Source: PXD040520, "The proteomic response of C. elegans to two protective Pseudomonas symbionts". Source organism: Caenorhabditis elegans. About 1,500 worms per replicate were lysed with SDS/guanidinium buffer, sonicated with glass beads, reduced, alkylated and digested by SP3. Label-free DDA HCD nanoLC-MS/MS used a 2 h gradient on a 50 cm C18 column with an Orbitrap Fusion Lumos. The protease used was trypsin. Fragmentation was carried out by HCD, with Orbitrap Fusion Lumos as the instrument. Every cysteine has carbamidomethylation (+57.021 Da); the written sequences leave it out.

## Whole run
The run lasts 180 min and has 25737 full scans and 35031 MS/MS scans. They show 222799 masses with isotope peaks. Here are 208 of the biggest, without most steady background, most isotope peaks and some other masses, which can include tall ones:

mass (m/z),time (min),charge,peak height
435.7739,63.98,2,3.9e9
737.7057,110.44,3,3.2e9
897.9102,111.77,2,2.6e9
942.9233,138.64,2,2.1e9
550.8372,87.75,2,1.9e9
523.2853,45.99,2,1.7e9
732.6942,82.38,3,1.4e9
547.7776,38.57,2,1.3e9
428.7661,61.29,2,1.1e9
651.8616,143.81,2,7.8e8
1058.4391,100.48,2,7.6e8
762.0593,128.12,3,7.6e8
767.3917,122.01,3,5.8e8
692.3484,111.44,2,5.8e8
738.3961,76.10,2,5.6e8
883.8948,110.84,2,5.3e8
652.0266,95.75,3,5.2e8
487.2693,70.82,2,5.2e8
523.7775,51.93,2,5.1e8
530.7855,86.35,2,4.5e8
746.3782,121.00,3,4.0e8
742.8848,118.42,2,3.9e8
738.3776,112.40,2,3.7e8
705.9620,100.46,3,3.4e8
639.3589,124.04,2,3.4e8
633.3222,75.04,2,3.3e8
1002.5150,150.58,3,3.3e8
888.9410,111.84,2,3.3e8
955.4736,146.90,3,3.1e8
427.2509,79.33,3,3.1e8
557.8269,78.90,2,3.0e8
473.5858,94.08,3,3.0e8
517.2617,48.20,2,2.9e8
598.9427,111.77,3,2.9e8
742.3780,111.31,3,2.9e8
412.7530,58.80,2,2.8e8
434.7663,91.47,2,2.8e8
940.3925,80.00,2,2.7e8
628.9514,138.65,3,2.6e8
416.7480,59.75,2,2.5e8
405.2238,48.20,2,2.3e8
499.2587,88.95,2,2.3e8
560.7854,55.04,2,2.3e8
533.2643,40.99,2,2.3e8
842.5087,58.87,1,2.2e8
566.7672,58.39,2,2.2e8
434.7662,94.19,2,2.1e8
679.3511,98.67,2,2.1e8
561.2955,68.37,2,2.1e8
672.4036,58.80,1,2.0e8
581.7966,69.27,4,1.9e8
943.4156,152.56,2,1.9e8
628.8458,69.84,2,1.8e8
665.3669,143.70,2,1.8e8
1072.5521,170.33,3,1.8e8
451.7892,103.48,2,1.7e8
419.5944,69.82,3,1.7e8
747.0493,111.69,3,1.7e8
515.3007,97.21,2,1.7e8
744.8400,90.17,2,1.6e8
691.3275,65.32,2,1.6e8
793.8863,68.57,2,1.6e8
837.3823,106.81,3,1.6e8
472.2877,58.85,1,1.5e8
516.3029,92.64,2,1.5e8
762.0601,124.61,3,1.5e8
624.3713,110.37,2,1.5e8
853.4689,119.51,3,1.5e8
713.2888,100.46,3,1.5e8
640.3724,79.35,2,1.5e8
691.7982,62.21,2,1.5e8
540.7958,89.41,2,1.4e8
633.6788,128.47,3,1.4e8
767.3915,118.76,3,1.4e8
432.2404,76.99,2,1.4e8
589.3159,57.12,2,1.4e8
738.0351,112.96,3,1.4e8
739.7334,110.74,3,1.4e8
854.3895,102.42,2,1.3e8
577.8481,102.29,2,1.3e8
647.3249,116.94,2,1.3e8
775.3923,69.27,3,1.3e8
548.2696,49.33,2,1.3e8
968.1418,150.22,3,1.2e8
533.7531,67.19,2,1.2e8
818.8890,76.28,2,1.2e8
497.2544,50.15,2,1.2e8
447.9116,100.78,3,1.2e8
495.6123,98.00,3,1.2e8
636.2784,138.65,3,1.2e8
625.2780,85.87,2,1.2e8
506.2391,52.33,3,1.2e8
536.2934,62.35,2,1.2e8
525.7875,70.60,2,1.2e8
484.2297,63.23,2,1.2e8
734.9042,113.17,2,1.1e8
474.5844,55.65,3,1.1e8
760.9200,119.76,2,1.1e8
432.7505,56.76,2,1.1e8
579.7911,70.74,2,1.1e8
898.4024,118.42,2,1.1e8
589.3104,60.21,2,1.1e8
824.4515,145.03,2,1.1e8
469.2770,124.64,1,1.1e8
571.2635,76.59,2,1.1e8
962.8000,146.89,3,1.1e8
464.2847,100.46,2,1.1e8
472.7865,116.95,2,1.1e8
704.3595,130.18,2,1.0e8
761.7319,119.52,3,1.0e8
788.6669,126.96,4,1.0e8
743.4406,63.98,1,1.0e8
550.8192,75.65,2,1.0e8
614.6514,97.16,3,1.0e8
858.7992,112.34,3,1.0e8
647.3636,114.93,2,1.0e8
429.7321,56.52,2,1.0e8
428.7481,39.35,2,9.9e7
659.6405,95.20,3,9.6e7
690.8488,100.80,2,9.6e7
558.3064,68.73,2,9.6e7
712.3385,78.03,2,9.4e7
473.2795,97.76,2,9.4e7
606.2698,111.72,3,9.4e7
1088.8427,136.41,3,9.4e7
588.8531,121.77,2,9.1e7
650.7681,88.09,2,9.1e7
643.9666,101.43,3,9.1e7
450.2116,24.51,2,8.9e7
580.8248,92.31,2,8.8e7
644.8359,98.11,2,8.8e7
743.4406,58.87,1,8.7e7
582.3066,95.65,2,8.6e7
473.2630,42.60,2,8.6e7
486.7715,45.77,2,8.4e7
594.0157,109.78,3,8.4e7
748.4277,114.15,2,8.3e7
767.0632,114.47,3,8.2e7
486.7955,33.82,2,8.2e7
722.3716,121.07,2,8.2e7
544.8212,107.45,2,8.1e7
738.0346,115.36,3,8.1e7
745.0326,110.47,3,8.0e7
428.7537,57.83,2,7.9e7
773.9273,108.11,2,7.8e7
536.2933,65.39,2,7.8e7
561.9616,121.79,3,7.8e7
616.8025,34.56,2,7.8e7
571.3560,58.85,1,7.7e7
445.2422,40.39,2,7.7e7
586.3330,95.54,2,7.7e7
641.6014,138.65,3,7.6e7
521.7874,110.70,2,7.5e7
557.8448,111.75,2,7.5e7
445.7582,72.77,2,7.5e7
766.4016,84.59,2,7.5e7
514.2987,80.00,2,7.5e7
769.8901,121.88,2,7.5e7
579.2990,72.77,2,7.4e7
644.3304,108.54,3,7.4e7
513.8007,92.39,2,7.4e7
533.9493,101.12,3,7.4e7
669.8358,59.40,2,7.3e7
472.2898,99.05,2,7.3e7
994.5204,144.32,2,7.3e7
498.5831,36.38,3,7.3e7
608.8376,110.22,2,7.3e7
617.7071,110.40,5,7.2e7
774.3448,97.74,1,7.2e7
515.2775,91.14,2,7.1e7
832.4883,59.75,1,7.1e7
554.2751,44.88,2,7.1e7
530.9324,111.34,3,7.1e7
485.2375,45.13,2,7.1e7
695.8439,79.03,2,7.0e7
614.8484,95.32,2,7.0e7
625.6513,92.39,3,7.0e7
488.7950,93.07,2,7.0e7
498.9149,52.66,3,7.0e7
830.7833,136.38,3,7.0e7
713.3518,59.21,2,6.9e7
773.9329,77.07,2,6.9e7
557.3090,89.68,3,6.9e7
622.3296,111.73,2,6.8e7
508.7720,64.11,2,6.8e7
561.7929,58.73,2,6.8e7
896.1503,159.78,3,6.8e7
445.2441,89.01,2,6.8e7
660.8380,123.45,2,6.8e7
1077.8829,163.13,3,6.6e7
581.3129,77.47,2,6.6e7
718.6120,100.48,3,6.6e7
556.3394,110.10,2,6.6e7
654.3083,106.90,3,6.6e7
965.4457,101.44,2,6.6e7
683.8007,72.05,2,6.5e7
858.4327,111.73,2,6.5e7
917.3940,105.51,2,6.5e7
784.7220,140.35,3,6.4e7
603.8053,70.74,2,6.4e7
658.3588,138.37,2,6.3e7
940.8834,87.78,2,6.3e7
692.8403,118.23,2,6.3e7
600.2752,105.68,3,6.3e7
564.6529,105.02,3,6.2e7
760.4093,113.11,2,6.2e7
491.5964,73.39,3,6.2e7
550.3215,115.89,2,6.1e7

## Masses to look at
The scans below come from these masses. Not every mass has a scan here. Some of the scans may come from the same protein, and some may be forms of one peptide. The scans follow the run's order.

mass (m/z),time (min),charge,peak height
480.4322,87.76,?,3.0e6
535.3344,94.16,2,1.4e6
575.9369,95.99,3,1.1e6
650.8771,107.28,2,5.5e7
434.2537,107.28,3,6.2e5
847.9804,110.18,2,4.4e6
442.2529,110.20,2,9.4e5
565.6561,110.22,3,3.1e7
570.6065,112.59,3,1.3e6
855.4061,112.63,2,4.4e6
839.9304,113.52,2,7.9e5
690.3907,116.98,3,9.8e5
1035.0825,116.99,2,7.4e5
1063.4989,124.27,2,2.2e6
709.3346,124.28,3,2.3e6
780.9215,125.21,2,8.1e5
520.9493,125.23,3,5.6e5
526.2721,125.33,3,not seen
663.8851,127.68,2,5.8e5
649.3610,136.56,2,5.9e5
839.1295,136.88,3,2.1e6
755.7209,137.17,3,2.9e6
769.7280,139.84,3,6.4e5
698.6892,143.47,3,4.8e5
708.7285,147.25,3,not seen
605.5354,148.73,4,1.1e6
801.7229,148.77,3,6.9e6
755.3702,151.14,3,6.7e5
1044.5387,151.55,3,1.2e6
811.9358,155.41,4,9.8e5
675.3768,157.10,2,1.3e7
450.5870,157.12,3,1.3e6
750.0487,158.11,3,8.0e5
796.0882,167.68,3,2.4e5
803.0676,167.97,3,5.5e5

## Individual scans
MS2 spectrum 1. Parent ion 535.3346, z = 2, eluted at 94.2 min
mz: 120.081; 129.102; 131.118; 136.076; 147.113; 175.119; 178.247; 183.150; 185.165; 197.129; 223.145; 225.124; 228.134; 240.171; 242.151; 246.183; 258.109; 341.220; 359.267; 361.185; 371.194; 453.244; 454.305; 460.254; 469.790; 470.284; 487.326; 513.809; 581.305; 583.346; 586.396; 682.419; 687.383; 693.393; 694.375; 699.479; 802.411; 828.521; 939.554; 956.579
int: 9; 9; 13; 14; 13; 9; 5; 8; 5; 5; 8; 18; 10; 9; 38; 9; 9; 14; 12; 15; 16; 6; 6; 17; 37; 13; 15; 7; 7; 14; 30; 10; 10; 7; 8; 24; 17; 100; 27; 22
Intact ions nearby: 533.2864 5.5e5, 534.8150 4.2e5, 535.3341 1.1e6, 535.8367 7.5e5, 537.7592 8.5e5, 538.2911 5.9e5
Proposed sequence: IQEIVQLVK 99%
Peak annotations: 129.102 [y1-H2O] | 147.113 [y1] | 225.124 [b2-NH3] | 228.134 [int VQ] | 242.151 [b2] | 246.183 [y2] | 258.109 [int QE] | 341.220 [int IVQ] | 359.267 [y3] | 371.194 [b3] | 454.305 [int IVQL] | 469.790 [y8-H2O 2+] | 470.284 [y8-NH3 2+] | 487.326 [y4] | 583.346 [b5] | 586.396 [y5] | 693.393 [b6-H2O] | 694.375 [b6-NH3] | 699.479 [y6] | 828.521 [y7] | 939.554 [y8-NH3] | 956.579 [y8]

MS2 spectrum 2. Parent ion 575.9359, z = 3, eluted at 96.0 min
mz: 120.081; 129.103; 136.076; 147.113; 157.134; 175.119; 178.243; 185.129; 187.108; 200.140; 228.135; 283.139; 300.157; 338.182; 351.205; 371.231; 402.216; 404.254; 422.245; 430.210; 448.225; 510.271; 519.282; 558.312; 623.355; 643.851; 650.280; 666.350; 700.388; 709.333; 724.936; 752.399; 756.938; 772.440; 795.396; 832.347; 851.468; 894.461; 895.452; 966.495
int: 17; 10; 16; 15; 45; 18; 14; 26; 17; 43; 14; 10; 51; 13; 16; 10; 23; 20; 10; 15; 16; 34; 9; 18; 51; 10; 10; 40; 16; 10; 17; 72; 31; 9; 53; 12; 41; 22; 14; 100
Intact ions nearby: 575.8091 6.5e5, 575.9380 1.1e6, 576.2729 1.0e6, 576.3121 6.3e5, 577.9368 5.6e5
Proposed sequence: NIQAEEM[+15.9949]VEFDSGIK 99%
Peak annotations: 120.081 [F immonium] | 129.103 [y1-H2O] | 147.113 [y1] | 200.140 [a2] | 228.135 [b2] | 338.182 [b3-H2O] | 404.254 [y4] | 519.282 [y5] | 666.350 [y6] | 795.396 [y7] | 832.347 [b7] | 894.461 [y8]

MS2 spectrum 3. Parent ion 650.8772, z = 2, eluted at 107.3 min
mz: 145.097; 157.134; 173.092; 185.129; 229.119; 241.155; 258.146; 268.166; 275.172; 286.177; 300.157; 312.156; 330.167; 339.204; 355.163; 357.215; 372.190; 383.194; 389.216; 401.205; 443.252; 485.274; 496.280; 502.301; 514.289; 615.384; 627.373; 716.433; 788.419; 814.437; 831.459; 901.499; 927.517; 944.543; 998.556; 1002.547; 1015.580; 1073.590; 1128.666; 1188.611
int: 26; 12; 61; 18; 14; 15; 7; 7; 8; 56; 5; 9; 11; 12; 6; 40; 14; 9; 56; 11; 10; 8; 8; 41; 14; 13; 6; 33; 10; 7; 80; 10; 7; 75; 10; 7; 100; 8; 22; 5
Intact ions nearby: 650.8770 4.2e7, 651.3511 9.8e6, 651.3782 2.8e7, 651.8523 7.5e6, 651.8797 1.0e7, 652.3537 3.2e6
Proposed sequence: TAIAIDTIINQK 99%
Peak annotations: 145.097 [a2] | 157.134 [int AI-CO] | 173.092 [b2] | 185.129 [int AI] | 229.119 [int ID] | 258.146 [y2-NH3] | 268.166 [b3-H2O] | 275.172 [y2] | 286.177 [b3] | 300.157 [int AID] | 312.156 [int IDT-H2O] | 330.167 [int IDT] | 339.204 [b4-H2O] | 357.215 [b4] | 372.190 [y3-NH3] | 389.216 [y3] | 401.205 [int AIDT] | 443.252 [int IDTI] | 485.274 [y4-NH3] | 502.301 [y4] | 615.384 [y5] | 716.433 [y6] | 814.437 [y7-NH3] | 831.459 [y7] | 927.517 [y8-NH3] | 944.543 [y8] | 998.556 [y9-NH3] | 1015.580 [y9] | 1128.666 [y10]

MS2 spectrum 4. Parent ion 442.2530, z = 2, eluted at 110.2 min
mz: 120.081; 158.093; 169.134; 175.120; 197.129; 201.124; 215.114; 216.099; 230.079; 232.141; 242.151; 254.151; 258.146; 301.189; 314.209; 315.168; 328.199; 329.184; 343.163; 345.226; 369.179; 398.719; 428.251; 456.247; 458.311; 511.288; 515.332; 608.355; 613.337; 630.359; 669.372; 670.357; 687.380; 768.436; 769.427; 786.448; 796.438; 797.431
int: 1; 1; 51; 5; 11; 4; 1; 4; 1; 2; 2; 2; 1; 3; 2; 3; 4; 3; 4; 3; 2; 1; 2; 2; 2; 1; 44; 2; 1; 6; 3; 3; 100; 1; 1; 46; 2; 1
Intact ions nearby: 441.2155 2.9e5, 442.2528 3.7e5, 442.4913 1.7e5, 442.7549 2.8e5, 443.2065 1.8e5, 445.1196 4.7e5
Proposed sequence: PVGDGLLGR 99%
Peak annotations: 158.093 [y1-NH3] | 169.134 [a2] | 175.120 [y1] | 197.129 [b2] | 215.114 [y2-NH3] | 230.079 [int GDG] | 232.141 [y2] | 254.151 [b3] | 328.199 [y3-NH3] | 343.163 [int GDGL] | 345.226 [y3] | 369.179 [b4] | 458.311 [y4] | 515.332 [y5] | 613.337 [y6-NH3] | 630.359 [y6] | 669.372 [y7-H2O] | 670.357 [y7-NH3] | 687.380 [y7] | 768.436 [y8-H2O] | 769.427 [y8-NH3] | 786.448 [y8]

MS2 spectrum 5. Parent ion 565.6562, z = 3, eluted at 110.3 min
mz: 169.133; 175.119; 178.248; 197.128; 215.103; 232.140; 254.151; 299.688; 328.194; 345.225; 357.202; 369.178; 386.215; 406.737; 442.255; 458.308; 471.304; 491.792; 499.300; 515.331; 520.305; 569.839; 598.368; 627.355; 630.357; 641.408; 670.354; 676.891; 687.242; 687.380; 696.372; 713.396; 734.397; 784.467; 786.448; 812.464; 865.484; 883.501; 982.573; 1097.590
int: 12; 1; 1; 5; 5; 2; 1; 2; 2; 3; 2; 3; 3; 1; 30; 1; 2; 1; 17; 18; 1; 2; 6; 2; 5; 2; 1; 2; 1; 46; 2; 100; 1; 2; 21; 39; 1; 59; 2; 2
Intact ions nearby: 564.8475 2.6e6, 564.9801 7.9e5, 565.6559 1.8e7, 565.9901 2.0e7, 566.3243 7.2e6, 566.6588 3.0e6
Against scan 4, the neutral mass is about 811.46 Da heavier. The two peak together, so the shorter may have broken off the longer in the ion source. Shared peaks include that scan's y1, y2, y3, y4, y5, y6, y7 and y8.
Proposed sequence: RTGAIVDVPVGDGLLGR 99%
Peak annotations: 169.133 [int VP-CO] | 175.119 [y1] | 197.128 [int VP] | 215.103 [int VD] | 232.140 [y2] | 254.151 [int PVG] | 299.688 [b6 2+] | 345.225 [y3] | 357.202 [b7 2+] | 369.178 [int PVGD] | 386.215 [b4] | 406.737 [b8 2+] | 442.255 [y9 2+] | 458.308 [y4] | 471.304 [a5] | 491.792 [y10 2+] | 499.300 [b5] | 515.331 [y5] | 598.368 [b6] | 630.357 [y6] | 670.354 [y7-NH3] | 687.380 [y7] | 696.372 [b7-NH3] | 713.396 [b7] | 784.467 [a8] | 786.448 [y8] | 812.464 [b8] | 865.484 [y9-H2O] | 883.501 [y9] | 982.573 [y10] | 1097.590 [y11]

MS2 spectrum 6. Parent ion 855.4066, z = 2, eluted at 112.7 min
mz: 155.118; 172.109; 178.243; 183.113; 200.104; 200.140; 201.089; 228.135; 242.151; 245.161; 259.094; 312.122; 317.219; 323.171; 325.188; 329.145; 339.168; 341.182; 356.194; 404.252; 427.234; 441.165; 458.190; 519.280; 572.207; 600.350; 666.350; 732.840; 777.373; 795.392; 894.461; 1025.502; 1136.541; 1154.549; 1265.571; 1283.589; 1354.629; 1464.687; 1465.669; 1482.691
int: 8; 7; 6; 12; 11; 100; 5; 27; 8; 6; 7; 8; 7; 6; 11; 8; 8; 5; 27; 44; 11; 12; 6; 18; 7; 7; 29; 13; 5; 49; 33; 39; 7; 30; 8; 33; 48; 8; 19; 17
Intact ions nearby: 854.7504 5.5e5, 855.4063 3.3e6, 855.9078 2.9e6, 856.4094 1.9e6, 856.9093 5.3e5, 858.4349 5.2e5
Compared with scan 2, this peptide measures about 15.99 Da lighter. The peaks in common include scan 2's b2, y4, y5, y6, y7 and y8.
Proposed sequence: NIQAEEMVEFDSGIK 99%
Peak annotations: 172.109 [int QA-CO] | 200.104 [int QA] | 200.140 [a2] | 201.089 [int AE] | 228.135 [b2] | 242.151 [int IQ] | 259.094 [int EE] | 317.219 [y3] | 329.145 [int QAE] | 339.168 [b3-NH3] | 356.194 [b3] | 404.252 [y4] | 427.234 [b4] | 458.190 [int QAEE] | 519.280 [y5] | 666.350 [y6] | 732.840 [y13-H2O 2+] | 795.392 [y7] | 894.461 [y8] | 1025.502 [y9] | 1136.541 [y10-H2O] | 1154.549 [y10] | 1265.571 [y11-H2O] | 1283.589 [y11] | 1354.629 [y12] | 1464.687 [y13-H2O] | 1465.669 [y13-NH3] | 1482.691 [y13]

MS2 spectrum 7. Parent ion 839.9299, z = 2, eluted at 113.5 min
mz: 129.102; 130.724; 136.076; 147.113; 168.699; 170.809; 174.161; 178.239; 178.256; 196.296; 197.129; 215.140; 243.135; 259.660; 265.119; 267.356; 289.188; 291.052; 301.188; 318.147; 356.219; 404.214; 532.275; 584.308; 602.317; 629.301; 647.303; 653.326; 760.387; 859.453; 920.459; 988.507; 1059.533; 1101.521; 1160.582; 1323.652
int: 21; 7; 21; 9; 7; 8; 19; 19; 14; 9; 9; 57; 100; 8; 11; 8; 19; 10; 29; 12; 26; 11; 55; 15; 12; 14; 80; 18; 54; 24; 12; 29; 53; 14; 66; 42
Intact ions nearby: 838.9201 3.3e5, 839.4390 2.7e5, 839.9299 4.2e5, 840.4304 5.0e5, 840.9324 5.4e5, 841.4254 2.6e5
Proposed sequence: ELIYTAEVLN[+0.9840]GADAAK 99%
Peak annotations: 129.102 [y1-H2O] | 136.076 [Y immonium] | 147.113 [y1] | 215.140 [a2] | 243.135 [b2] | 265.119 [int YT] | 289.188 [y3] | 356.219 [b3] | 404.214 [y4] | 532.275 [y6] | 602.317 [b5-H2O] | 647.303 [y7] | 653.326 [y13-H2O 2+] | 760.387 [y8] | 859.453 [y9] | 988.507 [y10] | 1059.533 [y11] | 1160.582 [y12] | 1323.652 [y13]

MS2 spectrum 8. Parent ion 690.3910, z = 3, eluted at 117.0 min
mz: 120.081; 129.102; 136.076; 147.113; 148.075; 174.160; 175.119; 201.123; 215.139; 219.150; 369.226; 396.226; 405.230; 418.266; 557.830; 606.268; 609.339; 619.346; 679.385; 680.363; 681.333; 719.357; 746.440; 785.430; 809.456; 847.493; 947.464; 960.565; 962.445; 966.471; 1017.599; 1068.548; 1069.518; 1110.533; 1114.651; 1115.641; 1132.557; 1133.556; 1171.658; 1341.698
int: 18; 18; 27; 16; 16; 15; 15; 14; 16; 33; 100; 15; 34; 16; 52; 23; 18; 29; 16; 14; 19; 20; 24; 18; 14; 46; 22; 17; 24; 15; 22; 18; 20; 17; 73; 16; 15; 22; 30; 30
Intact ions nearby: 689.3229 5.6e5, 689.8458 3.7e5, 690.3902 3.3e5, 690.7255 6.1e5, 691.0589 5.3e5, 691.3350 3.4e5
Proposed sequence: QSIGVAAVTAGPGLTNTITAVK 90%
Peak annotations: 129.102 [y1-H2O] | 147.113 [y1] | 201.123 [y4-NH3 2+] | 418.266 [y4] | 557.830 [y11 2+] | 609.339 [b7-H2O] | 746.440 [y7] | 809.456 [b9-H2O] | 847.493 [y8] | 960.565 [y9] | 1017.599 [y10] | 1114.651 [y11] | 1171.658 [y12]

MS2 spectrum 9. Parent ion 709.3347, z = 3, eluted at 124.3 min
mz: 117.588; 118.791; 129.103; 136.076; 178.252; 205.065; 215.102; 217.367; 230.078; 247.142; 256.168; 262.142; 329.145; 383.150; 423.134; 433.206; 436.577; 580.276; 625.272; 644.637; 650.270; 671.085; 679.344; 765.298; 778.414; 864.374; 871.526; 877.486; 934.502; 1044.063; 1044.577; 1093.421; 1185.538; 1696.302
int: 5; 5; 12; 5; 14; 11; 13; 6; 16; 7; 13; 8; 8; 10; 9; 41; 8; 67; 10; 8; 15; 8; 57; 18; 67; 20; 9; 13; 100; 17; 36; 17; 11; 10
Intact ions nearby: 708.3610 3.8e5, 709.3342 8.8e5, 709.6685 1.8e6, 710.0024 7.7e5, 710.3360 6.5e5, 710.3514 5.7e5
Proposed sequence: GM[+15.9949]AM[+15.9949]NLDVDNVGVVVFGNDK 99%
Peak annotations: 129.103 [y1-H2O] | 205.065 [b2] | 215.102 [int DV] | 230.078 [int DN] | 256.168 [int VGV] | 262.142 [y2] | 329.145 [int VDN] | 423.134 [b4] | 433.206 [y4] | 580.276 [y5] | 650.270 [b6] | 679.344 [y6] | 765.298 [b7] | 778.414 [y7] | 864.374 [b8] | 877.486 [y8] | 934.502 [y9] | 1093.421 [b10]

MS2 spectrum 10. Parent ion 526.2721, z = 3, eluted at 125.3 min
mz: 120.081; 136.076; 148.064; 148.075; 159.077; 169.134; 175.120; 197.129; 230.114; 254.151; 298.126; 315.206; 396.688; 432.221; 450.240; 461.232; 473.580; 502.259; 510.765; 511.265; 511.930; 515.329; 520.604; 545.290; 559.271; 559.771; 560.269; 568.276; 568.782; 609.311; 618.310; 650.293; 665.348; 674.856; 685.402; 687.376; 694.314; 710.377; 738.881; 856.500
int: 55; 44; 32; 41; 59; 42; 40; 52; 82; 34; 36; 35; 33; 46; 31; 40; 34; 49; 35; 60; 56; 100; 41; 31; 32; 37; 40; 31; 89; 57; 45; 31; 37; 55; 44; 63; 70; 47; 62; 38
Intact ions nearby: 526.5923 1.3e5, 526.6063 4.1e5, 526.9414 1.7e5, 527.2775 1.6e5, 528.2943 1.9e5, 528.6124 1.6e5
Proposed sequence: TGAIVDVPVGDGLLGR and a calcium ion in place of two protons (+37.947 Da), position not fixed by the fragments 40%
Peak annotations: 159.077 [b2] | 175.120 [y1] | 230.114 [b3] | 254.151 [int PVG] | 473.580 [y14 3+] | 515.329 [y5] | 520.604 [precursor-NH3 3+] | 559.271 [y11-H2O 2+] | 559.771 [y11-NH3 2+] | 560.269 [y11-NH3 2+ iso1] | 568.276 [y11 2+] | 665.348 [y13-H2O 2+] | 687.376 [y7] | 694.314 [b7]

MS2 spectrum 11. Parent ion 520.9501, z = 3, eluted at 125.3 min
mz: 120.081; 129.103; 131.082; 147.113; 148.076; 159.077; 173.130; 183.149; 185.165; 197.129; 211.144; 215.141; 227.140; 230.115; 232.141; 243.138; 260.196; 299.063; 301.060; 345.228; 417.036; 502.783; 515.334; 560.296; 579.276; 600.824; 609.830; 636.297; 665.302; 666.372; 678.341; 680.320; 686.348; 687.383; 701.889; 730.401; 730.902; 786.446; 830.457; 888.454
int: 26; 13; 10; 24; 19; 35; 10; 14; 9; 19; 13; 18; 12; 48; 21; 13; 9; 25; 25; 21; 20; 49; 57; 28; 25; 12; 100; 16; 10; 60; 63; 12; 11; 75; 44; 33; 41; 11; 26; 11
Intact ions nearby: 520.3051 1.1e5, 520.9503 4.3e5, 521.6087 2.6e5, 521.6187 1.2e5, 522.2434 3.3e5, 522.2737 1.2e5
Compared with scan 5, the neutral mass is about 134.12 Da lighter. Recurring here: scan 5's y2, y3, y5, y7 and y8. Moved by the same mass: scan 5's b7 to 579.276 (b6 here), b8 to 678.341 (b7 here).
Proposed sequence: TGAIVDVPVGDGLLGR plus a sodium ion in place of a proton (+21.982 Da), site not determined 90%
Peak annotations: 131.082 [a2] | 159.077 [b2] | 197.129 [int VP] | 230.115 [b3] | 232.141 [y2] | 345.228 [y3] | 515.334 [y5] | 560.296 [y11 2+] | 579.276 [b6] | 600.824 [y12-H2O 2+] | 609.830 [y12 2+] | 666.372 [y13 2+] | 678.341 [b7] | 687.383 [y7] | 701.889 [y14 2+] | 730.401 [y15 2+] | 730.902 [y15 2+ iso1] | 786.446 [y8]

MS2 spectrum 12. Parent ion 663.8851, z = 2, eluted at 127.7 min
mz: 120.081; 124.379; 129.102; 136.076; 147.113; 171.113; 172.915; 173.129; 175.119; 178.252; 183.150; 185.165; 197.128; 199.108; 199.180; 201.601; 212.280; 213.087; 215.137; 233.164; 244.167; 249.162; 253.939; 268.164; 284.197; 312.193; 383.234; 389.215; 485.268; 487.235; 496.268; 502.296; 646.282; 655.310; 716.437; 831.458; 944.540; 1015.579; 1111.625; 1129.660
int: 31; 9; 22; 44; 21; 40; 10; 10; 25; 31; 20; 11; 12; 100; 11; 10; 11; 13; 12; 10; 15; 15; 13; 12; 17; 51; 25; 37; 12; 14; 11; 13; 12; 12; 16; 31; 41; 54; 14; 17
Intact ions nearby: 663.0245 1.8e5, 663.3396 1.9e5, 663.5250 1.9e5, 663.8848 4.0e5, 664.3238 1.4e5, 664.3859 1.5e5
Against scan 3, the neutral mass is about 26.02 Da heavier. Shared peaks include scan 3's y3, y4, y6, y7, y8 and y9. Moved by the same mass: that scan's b2 to 199.108, b3 to 312.193, b4 to 383.234.
Proposed sequence: [+26.0157]-TAIAIDTIINQK 85%
Peak annotations: 129.102 [y1-H2O] | 147.113 [y1] | 171.113 [a2] | 197.128 [int TI-H2O] | 199.108 [b2] | 215.137 [int TI] | 284.197 [a3] | 312.193 [b3] | 383.234 [b4] | 389.215 [y3] | 485.268 [y4-NH3] | 502.296 [y4] | 716.437 [y6] | 831.458 [y7] | 944.540 [y8] | 1015.579 [y9] | 1111.625 [y10-NH3]

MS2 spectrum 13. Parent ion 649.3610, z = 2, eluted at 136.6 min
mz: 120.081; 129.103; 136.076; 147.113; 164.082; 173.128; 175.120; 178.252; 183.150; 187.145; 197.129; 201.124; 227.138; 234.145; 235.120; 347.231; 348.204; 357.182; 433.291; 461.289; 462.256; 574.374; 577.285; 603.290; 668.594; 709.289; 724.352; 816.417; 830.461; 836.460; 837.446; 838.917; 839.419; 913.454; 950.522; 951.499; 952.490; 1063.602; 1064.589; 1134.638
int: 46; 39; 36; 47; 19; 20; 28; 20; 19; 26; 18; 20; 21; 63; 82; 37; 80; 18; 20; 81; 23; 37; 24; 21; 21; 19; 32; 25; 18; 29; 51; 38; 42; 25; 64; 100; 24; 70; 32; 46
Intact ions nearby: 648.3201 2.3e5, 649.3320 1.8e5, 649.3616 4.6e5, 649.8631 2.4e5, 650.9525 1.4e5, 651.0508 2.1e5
Proposed sequence: [+26.0157]-HALIIFDDLSK 90%
Peak annotations: 120.081 [F immonium] | 129.103 [y1-H2O] | 147.113 [y1] | 164.082 [b1] | 173.128 [int LS-CO] | 201.124 [int LS] | 234.145 [y2] | 235.120 [b2] | 347.231 [y3] | 348.204 [b3] | 433.291 [a4] | 461.289 [b4] | 462.256 [y4] | 574.374 [b5] | 577.285 [y5] | 724.352 [y6] | 836.460 [b7] | 837.446 [y7] | 950.522 [y8] | 951.499 [b8] | 1063.602 [y9] | 1064.589 [b9] | 1134.638 [y10]

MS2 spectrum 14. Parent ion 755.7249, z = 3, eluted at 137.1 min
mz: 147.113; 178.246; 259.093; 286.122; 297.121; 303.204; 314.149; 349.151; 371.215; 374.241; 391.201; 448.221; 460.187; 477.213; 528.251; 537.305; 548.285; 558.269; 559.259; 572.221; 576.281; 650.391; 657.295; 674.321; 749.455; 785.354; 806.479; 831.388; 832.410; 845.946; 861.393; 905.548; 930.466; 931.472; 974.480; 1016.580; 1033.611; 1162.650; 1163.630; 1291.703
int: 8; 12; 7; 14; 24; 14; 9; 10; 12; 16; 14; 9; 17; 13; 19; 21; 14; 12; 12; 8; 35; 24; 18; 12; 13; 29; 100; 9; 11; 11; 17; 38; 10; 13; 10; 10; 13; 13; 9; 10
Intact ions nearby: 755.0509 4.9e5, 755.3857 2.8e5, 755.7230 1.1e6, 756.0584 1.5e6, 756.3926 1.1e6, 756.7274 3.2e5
Proposed sequence: QGQYVPMGIEEQVGVIYAGVK 99%
Peak annotations: 147.113 [y1] | 259.093 [int EE] | 286.122 [int PMG] | 297.121 [b3-NH3] | 303.204 [y3] | 314.149 [b3] | 349.151 [int GQY] | 374.241 [y4] | 391.201 [int QYV] | 448.221 [int GQYV] | 460.187 [b4-NH3] | 477.213 [b4] | 528.251 [int PMGIE] | 537.305 [y5] | 548.285 [a5] | 558.269 [b5-H2O] | 576.281 [b5] | 650.391 [y6] | 657.295 [int PMGIEE] | 749.455 [y7] | 806.479 [y8] | 861.393 [b8] | 905.548 [y9] | 974.480 [b9] | 1016.580 [y10-NH3] | 1033.611 [y10] | 1162.650 [y11] | 1291.703 [y12]

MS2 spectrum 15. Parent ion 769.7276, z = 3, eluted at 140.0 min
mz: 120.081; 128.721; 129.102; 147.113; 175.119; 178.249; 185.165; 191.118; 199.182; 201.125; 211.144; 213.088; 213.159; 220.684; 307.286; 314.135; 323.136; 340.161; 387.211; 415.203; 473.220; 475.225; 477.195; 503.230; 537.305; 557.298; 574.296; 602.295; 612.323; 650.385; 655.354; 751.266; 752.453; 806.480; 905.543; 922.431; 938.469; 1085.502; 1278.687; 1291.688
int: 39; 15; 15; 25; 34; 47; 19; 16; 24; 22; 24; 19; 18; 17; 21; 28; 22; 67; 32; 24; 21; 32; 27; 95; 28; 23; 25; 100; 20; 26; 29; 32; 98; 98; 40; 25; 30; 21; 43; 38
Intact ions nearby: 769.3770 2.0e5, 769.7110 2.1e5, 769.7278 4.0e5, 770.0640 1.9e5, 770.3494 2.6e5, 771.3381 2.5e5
Proposed sequence: [+26.0157]-QGQYVPM[+15.9949]GIEEQVGVIYAGVK 35%
Peak annotations: 129.102 [y1-H2O] | 147.113 [y1] | 323.136 [b3-NH3] | 340.161 [b3] | 415.203 [int PM[+15.9949]GI] | 503.230 [b4] | 537.305 [y5] | 574.296 [a5] | 602.295 [b5] | 650.385 [y6] | 806.480 [y8] | 905.543 [y9] | 1291.688 [y12]

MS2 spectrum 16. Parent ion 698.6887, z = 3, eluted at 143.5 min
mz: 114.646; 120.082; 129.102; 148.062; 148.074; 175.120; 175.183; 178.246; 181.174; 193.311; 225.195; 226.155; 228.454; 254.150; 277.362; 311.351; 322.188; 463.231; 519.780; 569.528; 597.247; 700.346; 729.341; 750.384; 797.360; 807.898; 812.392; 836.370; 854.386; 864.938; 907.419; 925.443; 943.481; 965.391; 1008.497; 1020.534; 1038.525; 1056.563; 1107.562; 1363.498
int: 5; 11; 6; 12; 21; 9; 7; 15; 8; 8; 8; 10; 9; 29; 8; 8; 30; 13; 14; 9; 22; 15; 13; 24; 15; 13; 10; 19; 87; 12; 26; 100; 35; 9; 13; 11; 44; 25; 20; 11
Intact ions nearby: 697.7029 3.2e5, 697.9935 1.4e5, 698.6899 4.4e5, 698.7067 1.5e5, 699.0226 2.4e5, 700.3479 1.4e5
Proposed sequence: DALKDADLTILAGTVCDFR 90%
Peak annotations: 120.082 [F immonium] | 175.120 [y1] | 322.188 [y2] | 463.231 [b9-H2O 2+] | 519.780 [b10-H2O 2+] | 597.247 [y4] | 729.341 [b7] | 797.360 [y6] | 836.370 [y7-H2O] | 854.386 [y7] | 907.419 [y8-H2O] | 943.481 [b9] | 1056.563 [b10]

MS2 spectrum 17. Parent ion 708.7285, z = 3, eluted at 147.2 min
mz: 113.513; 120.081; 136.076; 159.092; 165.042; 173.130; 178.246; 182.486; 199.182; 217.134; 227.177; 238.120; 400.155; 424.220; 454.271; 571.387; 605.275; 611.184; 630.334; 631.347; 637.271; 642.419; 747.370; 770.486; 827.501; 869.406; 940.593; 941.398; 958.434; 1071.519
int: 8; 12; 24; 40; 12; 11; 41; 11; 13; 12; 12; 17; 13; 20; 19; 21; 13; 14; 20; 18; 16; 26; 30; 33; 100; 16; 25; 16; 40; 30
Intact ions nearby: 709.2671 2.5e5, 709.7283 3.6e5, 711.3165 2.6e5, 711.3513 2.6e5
Proposed sequence: NAQM[+15.9949]AESPLLLIGGAAPTLLK 90%
Peak annotations: 199.182 [int LL-CO] | 227.177 [int LL] | 571.387 [y5] | 642.419 [y6] | 770.486 [y8] | 827.501 [y9] | 940.593 [y10] | 941.398 [b9-NH3] | 958.434 [b9] | 1071.519 [b10]

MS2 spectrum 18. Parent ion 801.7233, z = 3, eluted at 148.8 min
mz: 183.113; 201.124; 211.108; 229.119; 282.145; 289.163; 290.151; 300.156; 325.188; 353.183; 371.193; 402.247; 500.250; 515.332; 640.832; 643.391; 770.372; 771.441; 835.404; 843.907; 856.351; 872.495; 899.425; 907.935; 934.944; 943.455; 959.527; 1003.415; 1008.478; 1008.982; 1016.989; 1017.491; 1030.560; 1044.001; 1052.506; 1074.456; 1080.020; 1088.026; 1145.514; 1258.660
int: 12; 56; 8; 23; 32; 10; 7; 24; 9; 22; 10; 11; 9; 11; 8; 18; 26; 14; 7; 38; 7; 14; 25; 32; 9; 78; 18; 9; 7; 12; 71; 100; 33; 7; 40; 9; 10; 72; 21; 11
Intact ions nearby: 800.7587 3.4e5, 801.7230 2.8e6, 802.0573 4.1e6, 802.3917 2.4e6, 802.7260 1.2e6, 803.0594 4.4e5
Proposed sequence: EVAAFAQFGSDLDASTQQLLNR with a sodium ion in place of a proton (+21.982 Da) (unlocalised) 90%
Peak annotations: 201.124 [a2] | 211.108 [b2-H2O] | 229.119 [b2] | 282.145 [b3-H2O] | 289.163 [y2] | 290.151 [int AAF] | 300.156 [b3] | 353.183 [b4-H2O] | 371.193 [b4] | 402.247 [y3] | 500.250 [b5-H2O] | 515.332 [y4] | 643.391 [y5] | 770.372 [y14 2+] | 771.441 [y6] | 843.907 [y15 2+] | 872.495 [y7] | 899.425 [y16-NH3 2+] | 907.935 [y16 2+] | 934.944 [y17-NH3 2+] | 943.455 [y17 2+] | 959.527 [y8] | 1008.478 [b10] | 1016.989 [y18 2+] | 1017.491 [y18 2+ iso1] | 1030.560 [y9] | 1044.001 [y19-NH3 2+] | 1052.506 [y19 2+] | 1088.026 [y20 2+]

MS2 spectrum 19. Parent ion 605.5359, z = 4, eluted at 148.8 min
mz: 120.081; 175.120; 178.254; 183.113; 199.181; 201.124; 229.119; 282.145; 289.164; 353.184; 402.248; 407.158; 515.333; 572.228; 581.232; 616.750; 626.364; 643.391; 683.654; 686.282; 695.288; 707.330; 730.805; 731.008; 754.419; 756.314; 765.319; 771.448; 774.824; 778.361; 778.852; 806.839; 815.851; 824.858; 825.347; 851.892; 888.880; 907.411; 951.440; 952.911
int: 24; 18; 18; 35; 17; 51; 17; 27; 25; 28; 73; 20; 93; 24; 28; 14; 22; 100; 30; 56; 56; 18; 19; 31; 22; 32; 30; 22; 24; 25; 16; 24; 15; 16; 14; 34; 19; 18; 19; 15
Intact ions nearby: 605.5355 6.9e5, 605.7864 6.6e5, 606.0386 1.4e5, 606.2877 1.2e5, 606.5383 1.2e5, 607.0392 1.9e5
Proposed sequence: EVAAFAQFGSDLDASTQQLLNR + a calcium ion in place of two protons (+37.947 Da) (site open) 40%
Peak annotations: 120.081 [F immonium] | 175.120 [y1] | 201.124 [a2] | 229.119 [b2] | 282.145 [b3-H2O] | 289.164 [y2] | 353.184 [b4-H2O] | 402.248 [y3] | 515.333 [y4] | 626.364 [y5-NH3] | 643.391 [y5] | 754.419 [y6-NH3] | 771.448 [y6] | 778.361 [y14 2+] | 851.892 [y15 2+] | 907.411 [y16-NH3 2+] | 951.440 [y17 2+]

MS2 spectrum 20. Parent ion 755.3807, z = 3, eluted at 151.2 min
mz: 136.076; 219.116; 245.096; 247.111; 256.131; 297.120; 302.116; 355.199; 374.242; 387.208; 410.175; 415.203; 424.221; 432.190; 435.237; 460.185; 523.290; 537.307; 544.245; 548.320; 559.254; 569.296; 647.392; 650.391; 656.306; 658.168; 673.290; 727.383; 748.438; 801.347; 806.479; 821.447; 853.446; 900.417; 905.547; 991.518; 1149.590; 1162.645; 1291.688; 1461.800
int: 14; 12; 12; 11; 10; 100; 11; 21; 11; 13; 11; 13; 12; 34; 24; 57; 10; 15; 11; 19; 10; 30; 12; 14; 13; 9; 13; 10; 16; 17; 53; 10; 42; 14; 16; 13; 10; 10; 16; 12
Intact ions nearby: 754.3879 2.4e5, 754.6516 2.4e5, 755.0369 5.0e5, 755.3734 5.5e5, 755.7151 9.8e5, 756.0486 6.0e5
Relative to scan 14, this peptide measures about 1.03 Da lighter. The peaks in common include that scan's y4, y5, y6, y8, y9, y11 and y12.
Proposed sequence: [-17.0265]-QGQYVPM[+15.9949]GIEEQVGVIYAGVK 99%
Peak annotations: 136.076 [Y immonium] | 245.096 [int PM[+15.9949]] | 297.120 [b3] | 302.116 [int PM[+15.9949]G] | 374.242 [y4] | 415.203 [int PM[+15.9949]GI] | 432.190 [a4] | 460.185 [b4] | 537.307 [y5] | 544.245 [int PM[+15.9949]GIE] | 559.254 [b5] | 650.391 [y6] | 656.306 [b6] | 673.290 [int PM[+15.9949]GIEE] | 806.479 [y8] | 821.447 [y16-CH4SO 2+] | 853.446 [y16 2+] | 905.547 [y9] | 1162.645 [y11] | 1291.688 [y12] | 1461.800 [y14]
Looks chimeric with: M[+15.9949]VYSIFDELSANETVLPYR (3+, m/z 755.04): 247.111 [b2] | 410.175 [b3] | 435.237 [y3] | 548.320 [y4] | 647.392 [y5] | 748.438 [y6] | 991.518 [y8] | 1149.590 [y10]

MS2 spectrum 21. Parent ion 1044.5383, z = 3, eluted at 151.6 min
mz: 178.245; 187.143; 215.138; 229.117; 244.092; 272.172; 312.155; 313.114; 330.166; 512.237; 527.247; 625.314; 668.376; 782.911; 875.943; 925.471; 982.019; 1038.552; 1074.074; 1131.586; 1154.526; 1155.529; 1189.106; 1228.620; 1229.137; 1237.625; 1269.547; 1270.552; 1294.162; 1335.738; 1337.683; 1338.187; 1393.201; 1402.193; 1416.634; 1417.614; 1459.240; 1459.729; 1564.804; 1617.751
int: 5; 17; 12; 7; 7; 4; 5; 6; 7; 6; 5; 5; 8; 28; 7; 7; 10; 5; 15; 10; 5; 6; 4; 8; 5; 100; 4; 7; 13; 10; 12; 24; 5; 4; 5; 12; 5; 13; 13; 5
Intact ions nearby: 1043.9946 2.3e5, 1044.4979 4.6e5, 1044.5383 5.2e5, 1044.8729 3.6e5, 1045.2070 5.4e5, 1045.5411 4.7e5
Proposed sequence: TLDQSLPDDAILVADGGDFVGSAAYIVRPR 99%
Peak annotations: 187.143 [a2] | 215.138 [b2] | 229.117 [int LD] | 244.092 [int DQ] | 272.172 [y2] | 312.155 [b3-H2O] | 330.166 [b3] | 527.247 [b5-H2O] | 625.314 [int PDDAIL] | 668.376 [y12 2+] | 782.911 [y15 2+] | 875.943 [y17 2+] | 925.471 [y18 2+] | 982.019 [y19 2+] | 1038.552 [y20 2+] | 1074.074 [y21 2+] | 1131.586 [y22 2+] | 1189.106 [y23 2+] | 1228.620 [y24-H2O 2+] | 1229.137 [y24-NH3 2+] | 1237.625 [y24 2+] | 1294.162 [y25 2+] | 1335.738 [y12] | 1337.683 [y26 2+] | 1338.187 [y26 2+ iso1] | 1393.201 [y27-NH3 2+] | 1459.240 [y28 2+] | 1459.729 [y28 2+ iso1] | 1564.804 [y15]

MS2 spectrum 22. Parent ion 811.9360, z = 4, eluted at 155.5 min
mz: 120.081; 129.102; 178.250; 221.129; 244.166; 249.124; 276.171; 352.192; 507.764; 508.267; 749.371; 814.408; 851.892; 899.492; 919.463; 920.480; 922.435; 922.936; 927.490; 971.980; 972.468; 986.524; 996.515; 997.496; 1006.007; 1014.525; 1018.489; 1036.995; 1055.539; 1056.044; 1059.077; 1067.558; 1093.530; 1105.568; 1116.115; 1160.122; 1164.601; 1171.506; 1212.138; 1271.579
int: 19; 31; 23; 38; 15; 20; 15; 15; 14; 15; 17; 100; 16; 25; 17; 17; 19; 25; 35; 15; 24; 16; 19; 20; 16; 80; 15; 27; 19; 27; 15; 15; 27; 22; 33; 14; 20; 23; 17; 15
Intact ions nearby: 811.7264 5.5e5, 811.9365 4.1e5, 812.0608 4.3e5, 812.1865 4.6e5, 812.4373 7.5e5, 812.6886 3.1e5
Proposed sequence: TIREEGQISPQTDAQLKDVVVNFLATFKP 60%
Peak annotations: 120.081 [F immonium] | 221.129 [int TF-CO] | 244.166 [y2] | 249.124 [int TF] | 276.171 [int FK] | 507.764 [b9 2+] | 508.267 [b9 2+ iso1] | 814.408 [b7] | 899.492 [a8] | 920.480 [y8-NH3] | 927.490 [b8] | 986.524 [a9] | 996.515 [b9-H2O] | 997.496 [b9-NH3] | 1006.007 [b18 2+] | 1014.525 [b9] | 1055.539 [b19 2+] | 1056.044 [b19 2+ iso1] | 1059.077 [y19-NH3 2+] | 1116.115 [y20 2+]

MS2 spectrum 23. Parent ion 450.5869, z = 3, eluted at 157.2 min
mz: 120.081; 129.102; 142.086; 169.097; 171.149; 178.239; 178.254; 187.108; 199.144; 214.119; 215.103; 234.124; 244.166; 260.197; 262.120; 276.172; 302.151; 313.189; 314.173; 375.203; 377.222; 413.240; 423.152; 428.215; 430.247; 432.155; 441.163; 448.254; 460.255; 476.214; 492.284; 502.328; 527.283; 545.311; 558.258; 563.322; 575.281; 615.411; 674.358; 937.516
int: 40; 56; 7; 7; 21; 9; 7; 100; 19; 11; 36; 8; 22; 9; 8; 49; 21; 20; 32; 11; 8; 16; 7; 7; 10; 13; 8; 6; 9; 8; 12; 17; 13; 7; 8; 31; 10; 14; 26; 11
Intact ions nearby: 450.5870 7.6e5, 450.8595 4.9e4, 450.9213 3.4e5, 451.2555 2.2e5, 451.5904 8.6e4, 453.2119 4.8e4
Proposed sequence: DVVVNFLATFKP 99%
Peak annotations: 120.081 [F immonium] | 171.149 [int VV-CO] | 187.108 [a2] | 199.144 [int VV] | 214.119 [int VN] | 215.103 [b2] | 234.124 [int NF-CO] | 244.166 [y2] | 262.120 [int NF] | 276.172 [int FK] | 313.189 [int VVN] | 314.173 [b3] | 375.203 [int NFL] | 377.222 [int TFK] | 413.240 [b4] | 448.254 [int ATFK] | 460.255 [y8-H2O 2+] | 492.284 [y4] | 527.283 [b5] | 545.311 [y5-H2O] | 563.322 [y5] | 674.358 [b6] | 937.516 [y8]

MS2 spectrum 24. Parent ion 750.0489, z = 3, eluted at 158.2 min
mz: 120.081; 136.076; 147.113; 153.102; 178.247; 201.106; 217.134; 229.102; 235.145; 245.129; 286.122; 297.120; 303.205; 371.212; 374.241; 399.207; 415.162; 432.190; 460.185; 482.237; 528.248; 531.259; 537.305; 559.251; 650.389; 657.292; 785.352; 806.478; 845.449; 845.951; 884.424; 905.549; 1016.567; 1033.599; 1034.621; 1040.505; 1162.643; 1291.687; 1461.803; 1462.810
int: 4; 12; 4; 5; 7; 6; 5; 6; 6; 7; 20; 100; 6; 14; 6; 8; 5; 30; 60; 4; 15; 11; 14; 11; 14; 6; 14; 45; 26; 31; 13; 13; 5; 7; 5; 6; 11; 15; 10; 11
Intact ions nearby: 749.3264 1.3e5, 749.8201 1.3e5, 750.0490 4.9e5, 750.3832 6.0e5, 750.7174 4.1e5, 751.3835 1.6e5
Relative to scan 20, the neutral mass is about 16.00 Da lighter. Recurring here: scan 20's y4, y5, y6, y8, y9, y11, y12 and y14. Shifted by that mass, divided by the ion's charge: that scan's y16 2+ to 845.449.
Proposed sequence: [-17.0265]-QGQYVPMGIEEQVGVIYAGVK 99%
Peak annotations: 136.076 [Y immonium] | 147.113 [y1] | 201.106 [int PM-CO] | 229.102 [int PM] | 286.122 [int PMG] | 297.120 [b3] | 303.205 [y3] | 374.241 [y4] | 399.207 [int PMGI] | 432.190 [a4] | 460.185 [b4] | 528.248 [int PMGIE] | 531.259 [a5] | 537.305 [y5] | 559.251 [b5] | 650.389 [y6] | 657.292 [int PMGIEE] | 806.478 [y8] | 845.449 [y16 2+] | 845.951 [y16 2+ iso1] | 905.549 [y9] | 1016.567 [y10-NH3] | 1033.599 [y10] | 1162.643 [y11] | 1291.687 [y12] | 1461.803 [y14] | 1462.810 [y14 iso1]

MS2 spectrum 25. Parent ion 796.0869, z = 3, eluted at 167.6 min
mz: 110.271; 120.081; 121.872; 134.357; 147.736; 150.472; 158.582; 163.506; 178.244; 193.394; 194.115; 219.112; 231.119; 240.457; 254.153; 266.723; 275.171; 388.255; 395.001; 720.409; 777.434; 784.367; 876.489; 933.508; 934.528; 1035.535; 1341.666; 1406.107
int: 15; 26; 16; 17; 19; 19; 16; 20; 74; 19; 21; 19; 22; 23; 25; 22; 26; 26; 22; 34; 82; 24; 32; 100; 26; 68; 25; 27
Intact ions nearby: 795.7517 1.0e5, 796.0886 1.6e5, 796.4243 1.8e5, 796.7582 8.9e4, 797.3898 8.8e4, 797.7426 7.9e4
Proposed sequence: GPLQWLDPGAFGTLGVGGGFALGAK 90%
Peak annotations: 120.081 [F immonium] | 219.112 [int AF] | 275.171 [y3] | 388.255 [y4] | 720.409 [y8] | 777.434 [y9] | 876.489 [y10] | 933.508 [y11] | 1035.535 [b10]

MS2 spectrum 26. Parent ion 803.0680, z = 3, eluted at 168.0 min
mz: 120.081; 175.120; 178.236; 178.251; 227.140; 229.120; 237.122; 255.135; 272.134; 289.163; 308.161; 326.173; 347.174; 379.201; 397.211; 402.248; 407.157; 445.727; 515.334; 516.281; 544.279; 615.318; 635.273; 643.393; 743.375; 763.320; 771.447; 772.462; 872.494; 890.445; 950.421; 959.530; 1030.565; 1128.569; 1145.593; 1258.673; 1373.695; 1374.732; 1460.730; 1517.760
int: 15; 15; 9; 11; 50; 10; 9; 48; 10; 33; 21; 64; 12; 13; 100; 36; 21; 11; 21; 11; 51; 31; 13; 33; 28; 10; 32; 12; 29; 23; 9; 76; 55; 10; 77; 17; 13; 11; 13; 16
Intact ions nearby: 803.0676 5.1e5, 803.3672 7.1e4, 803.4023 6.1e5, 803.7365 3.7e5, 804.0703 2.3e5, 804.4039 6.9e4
Compared with scan 18, this peptide measures about 4.03 Da heavier. Recurring here: scan 18's y2, y3, y4, y5, y6, y7, y8 and y9.
Proposed sequence: [+26.0157]-EVAAFAQFGSDLDASTQQLLNR 90%
Peak annotations: 120.081 [F immonium] | 175.120 [y1] | 227.140 [a2] | 229.120 [int DL] | 237.122 [b2-H2O] | 255.135 [b2] | 272.134 [y2-NH3] | 289.163 [y2] | 308.161 [b3-H2O] | 326.173 [b3] | 347.174 [int FAQ] | 379.201 [b4-H2O] | 397.211 [b4] | 402.248 [y3] | 407.157 [int FGSD] | 515.334 [y4] | 516.281 [a5] | 544.279 [b5] | 615.318 [b6] | 643.393 [y5] | 743.375 [b7] | 771.447 [y6] | 872.494 [y7] | 890.445 [b8] | 959.530 [y8] | 1030.565 [y9] | 1128.569 [y10-NH3] | 1145.593 [y10] | 1258.673 [y11] | 1373.695 [y12] | 1460.730 [y13] | 1517.760 [y14]

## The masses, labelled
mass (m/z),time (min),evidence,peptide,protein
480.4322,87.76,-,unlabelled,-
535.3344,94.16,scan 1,IQEIVQLVK,T26C12.1
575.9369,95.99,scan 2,NIQAEEM[+15.9949]VEFDSGIK,atp-1
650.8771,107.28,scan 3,TAIAIDTIINQK,atp-1
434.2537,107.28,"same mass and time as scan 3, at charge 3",TAIAIDTIINQK,atp-1
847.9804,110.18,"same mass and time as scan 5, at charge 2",RTGAIVDVPVGDGLLGR,atp-1
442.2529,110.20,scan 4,PVGDGLLGR,atp-1
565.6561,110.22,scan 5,RTGAIVDVPVGDGLLGR,atp-1
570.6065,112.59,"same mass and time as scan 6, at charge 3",NIQAEEMVEFDSGIK,atp-1
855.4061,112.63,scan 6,NIQAEEMVEFDSGIK,atp-1
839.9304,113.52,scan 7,ELIYTAEVLN[+0.9840]GADAAK,ech-5
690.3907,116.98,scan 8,QSIGVAAVTAGPGLTNTITAVK,T26C12.1
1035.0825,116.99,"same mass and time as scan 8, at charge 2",QSIGVAAVTAGPGLTNTITAVK,T26C12.1
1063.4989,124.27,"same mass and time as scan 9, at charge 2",GM[+15.9949]AM[+15.9949]NLDVDNVGVVVFGNDK,atp-1
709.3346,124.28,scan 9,GM[+15.9949]AM[+15.9949]NLDVDNVGVVVFGNDK,atp-1
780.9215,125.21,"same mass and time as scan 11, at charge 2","TGAIVDVPVGDGLLGR plus a sodium ion in place of a proton (+21.982 Da), site not determined",atp-1
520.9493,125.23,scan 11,"TGAIVDVPVGDGLLGR and a sodium ion in place of a proton (+21.982 Da), position not fixed by the fragments",atp-1
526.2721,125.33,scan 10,TGAIVDVPVGDGLLGR + a calcium ion in place of two protons (+37.947 Da) (site open) (only a guess),"atp-1, if the peptide is right"
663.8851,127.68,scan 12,[+26.0157]-TAIAIDTIINQK,atp-1
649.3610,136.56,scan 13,[+26.0157]-HALIIFDDLSK,atp-1
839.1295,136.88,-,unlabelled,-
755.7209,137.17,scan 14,QGQYVPMGIEEQVGVIYAGVK,atp-1
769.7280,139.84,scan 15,[+26.0157]-QGQYVPM[+15.9949]GIEEQVGVIYAGVK (only a guess),"atp-1, if the peptide is right"
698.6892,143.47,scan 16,DALKDADLTILAGTVCDFR,T26C12.1
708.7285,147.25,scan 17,NAQM[+15.9949]AESPLLLIGGAAPTLLK,T26C12.1
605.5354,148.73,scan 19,"EVAAFAQFGSDLDASTQQLLNR plus a calcium ion in place of two protons (+37.947 Da), site not determined (only a guess)","atp-1, if the peptide is right"
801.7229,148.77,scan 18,"EVAAFAQFGSDLDASTQQLLNR plus a sodium ion in place of a proton (+21.982 Da), site not determined",atp-1
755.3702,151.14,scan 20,[-17.0265]-QGQYVPM[+15.9949]GIEEQVGVIYAGVK,atp-1
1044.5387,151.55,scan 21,TLDQSLPDDAILVADGGDFVGSAAYIVRPR,T26C12.1
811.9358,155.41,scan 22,TIREEGQISPQTDAQLKDVVVNFLATFKP (uncertain),"atp-1, if the peptide is right"
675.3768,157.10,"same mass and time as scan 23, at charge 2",DVVVNFLATFKP,atp-1
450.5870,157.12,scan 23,DVVVNFLATFKP,atp-1
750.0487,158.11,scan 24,[-17.0265]-QGQYVPMGIEEQVGVIYAGVK,atp-1
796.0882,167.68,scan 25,GPLQWLDPGAFGTLGVGGGFALGAK,T26C12.1
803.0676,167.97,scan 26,[+26.0157]-EVAAFAQFGSDLDASTQQLLNR,atp-1

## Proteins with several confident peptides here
- Scans 1, 8, 16, 17, 21 and 25: 6 peptides of 2-hydroxyacyl-CoA lyase 2 (T26C12.1, O61856). These scans cover residues 117-159, 277-285, 343-361 and 460-514 of its 640 residues.
- Scans 2, 3, 4, 5, 6, 9, 11, 12, 13, 14, 18, 20, 23, 24 and 26: 10 peptides of ATP synthase subunit alpha, mitochondrial (atp-1, Q9XXK1). These scans cover residues 74-108, 118-134, 204-215, 291-301, 427-448, 458-478 and 527-538 of its 538 residues. Scans 10, 15, 19 and 22 may belong here too.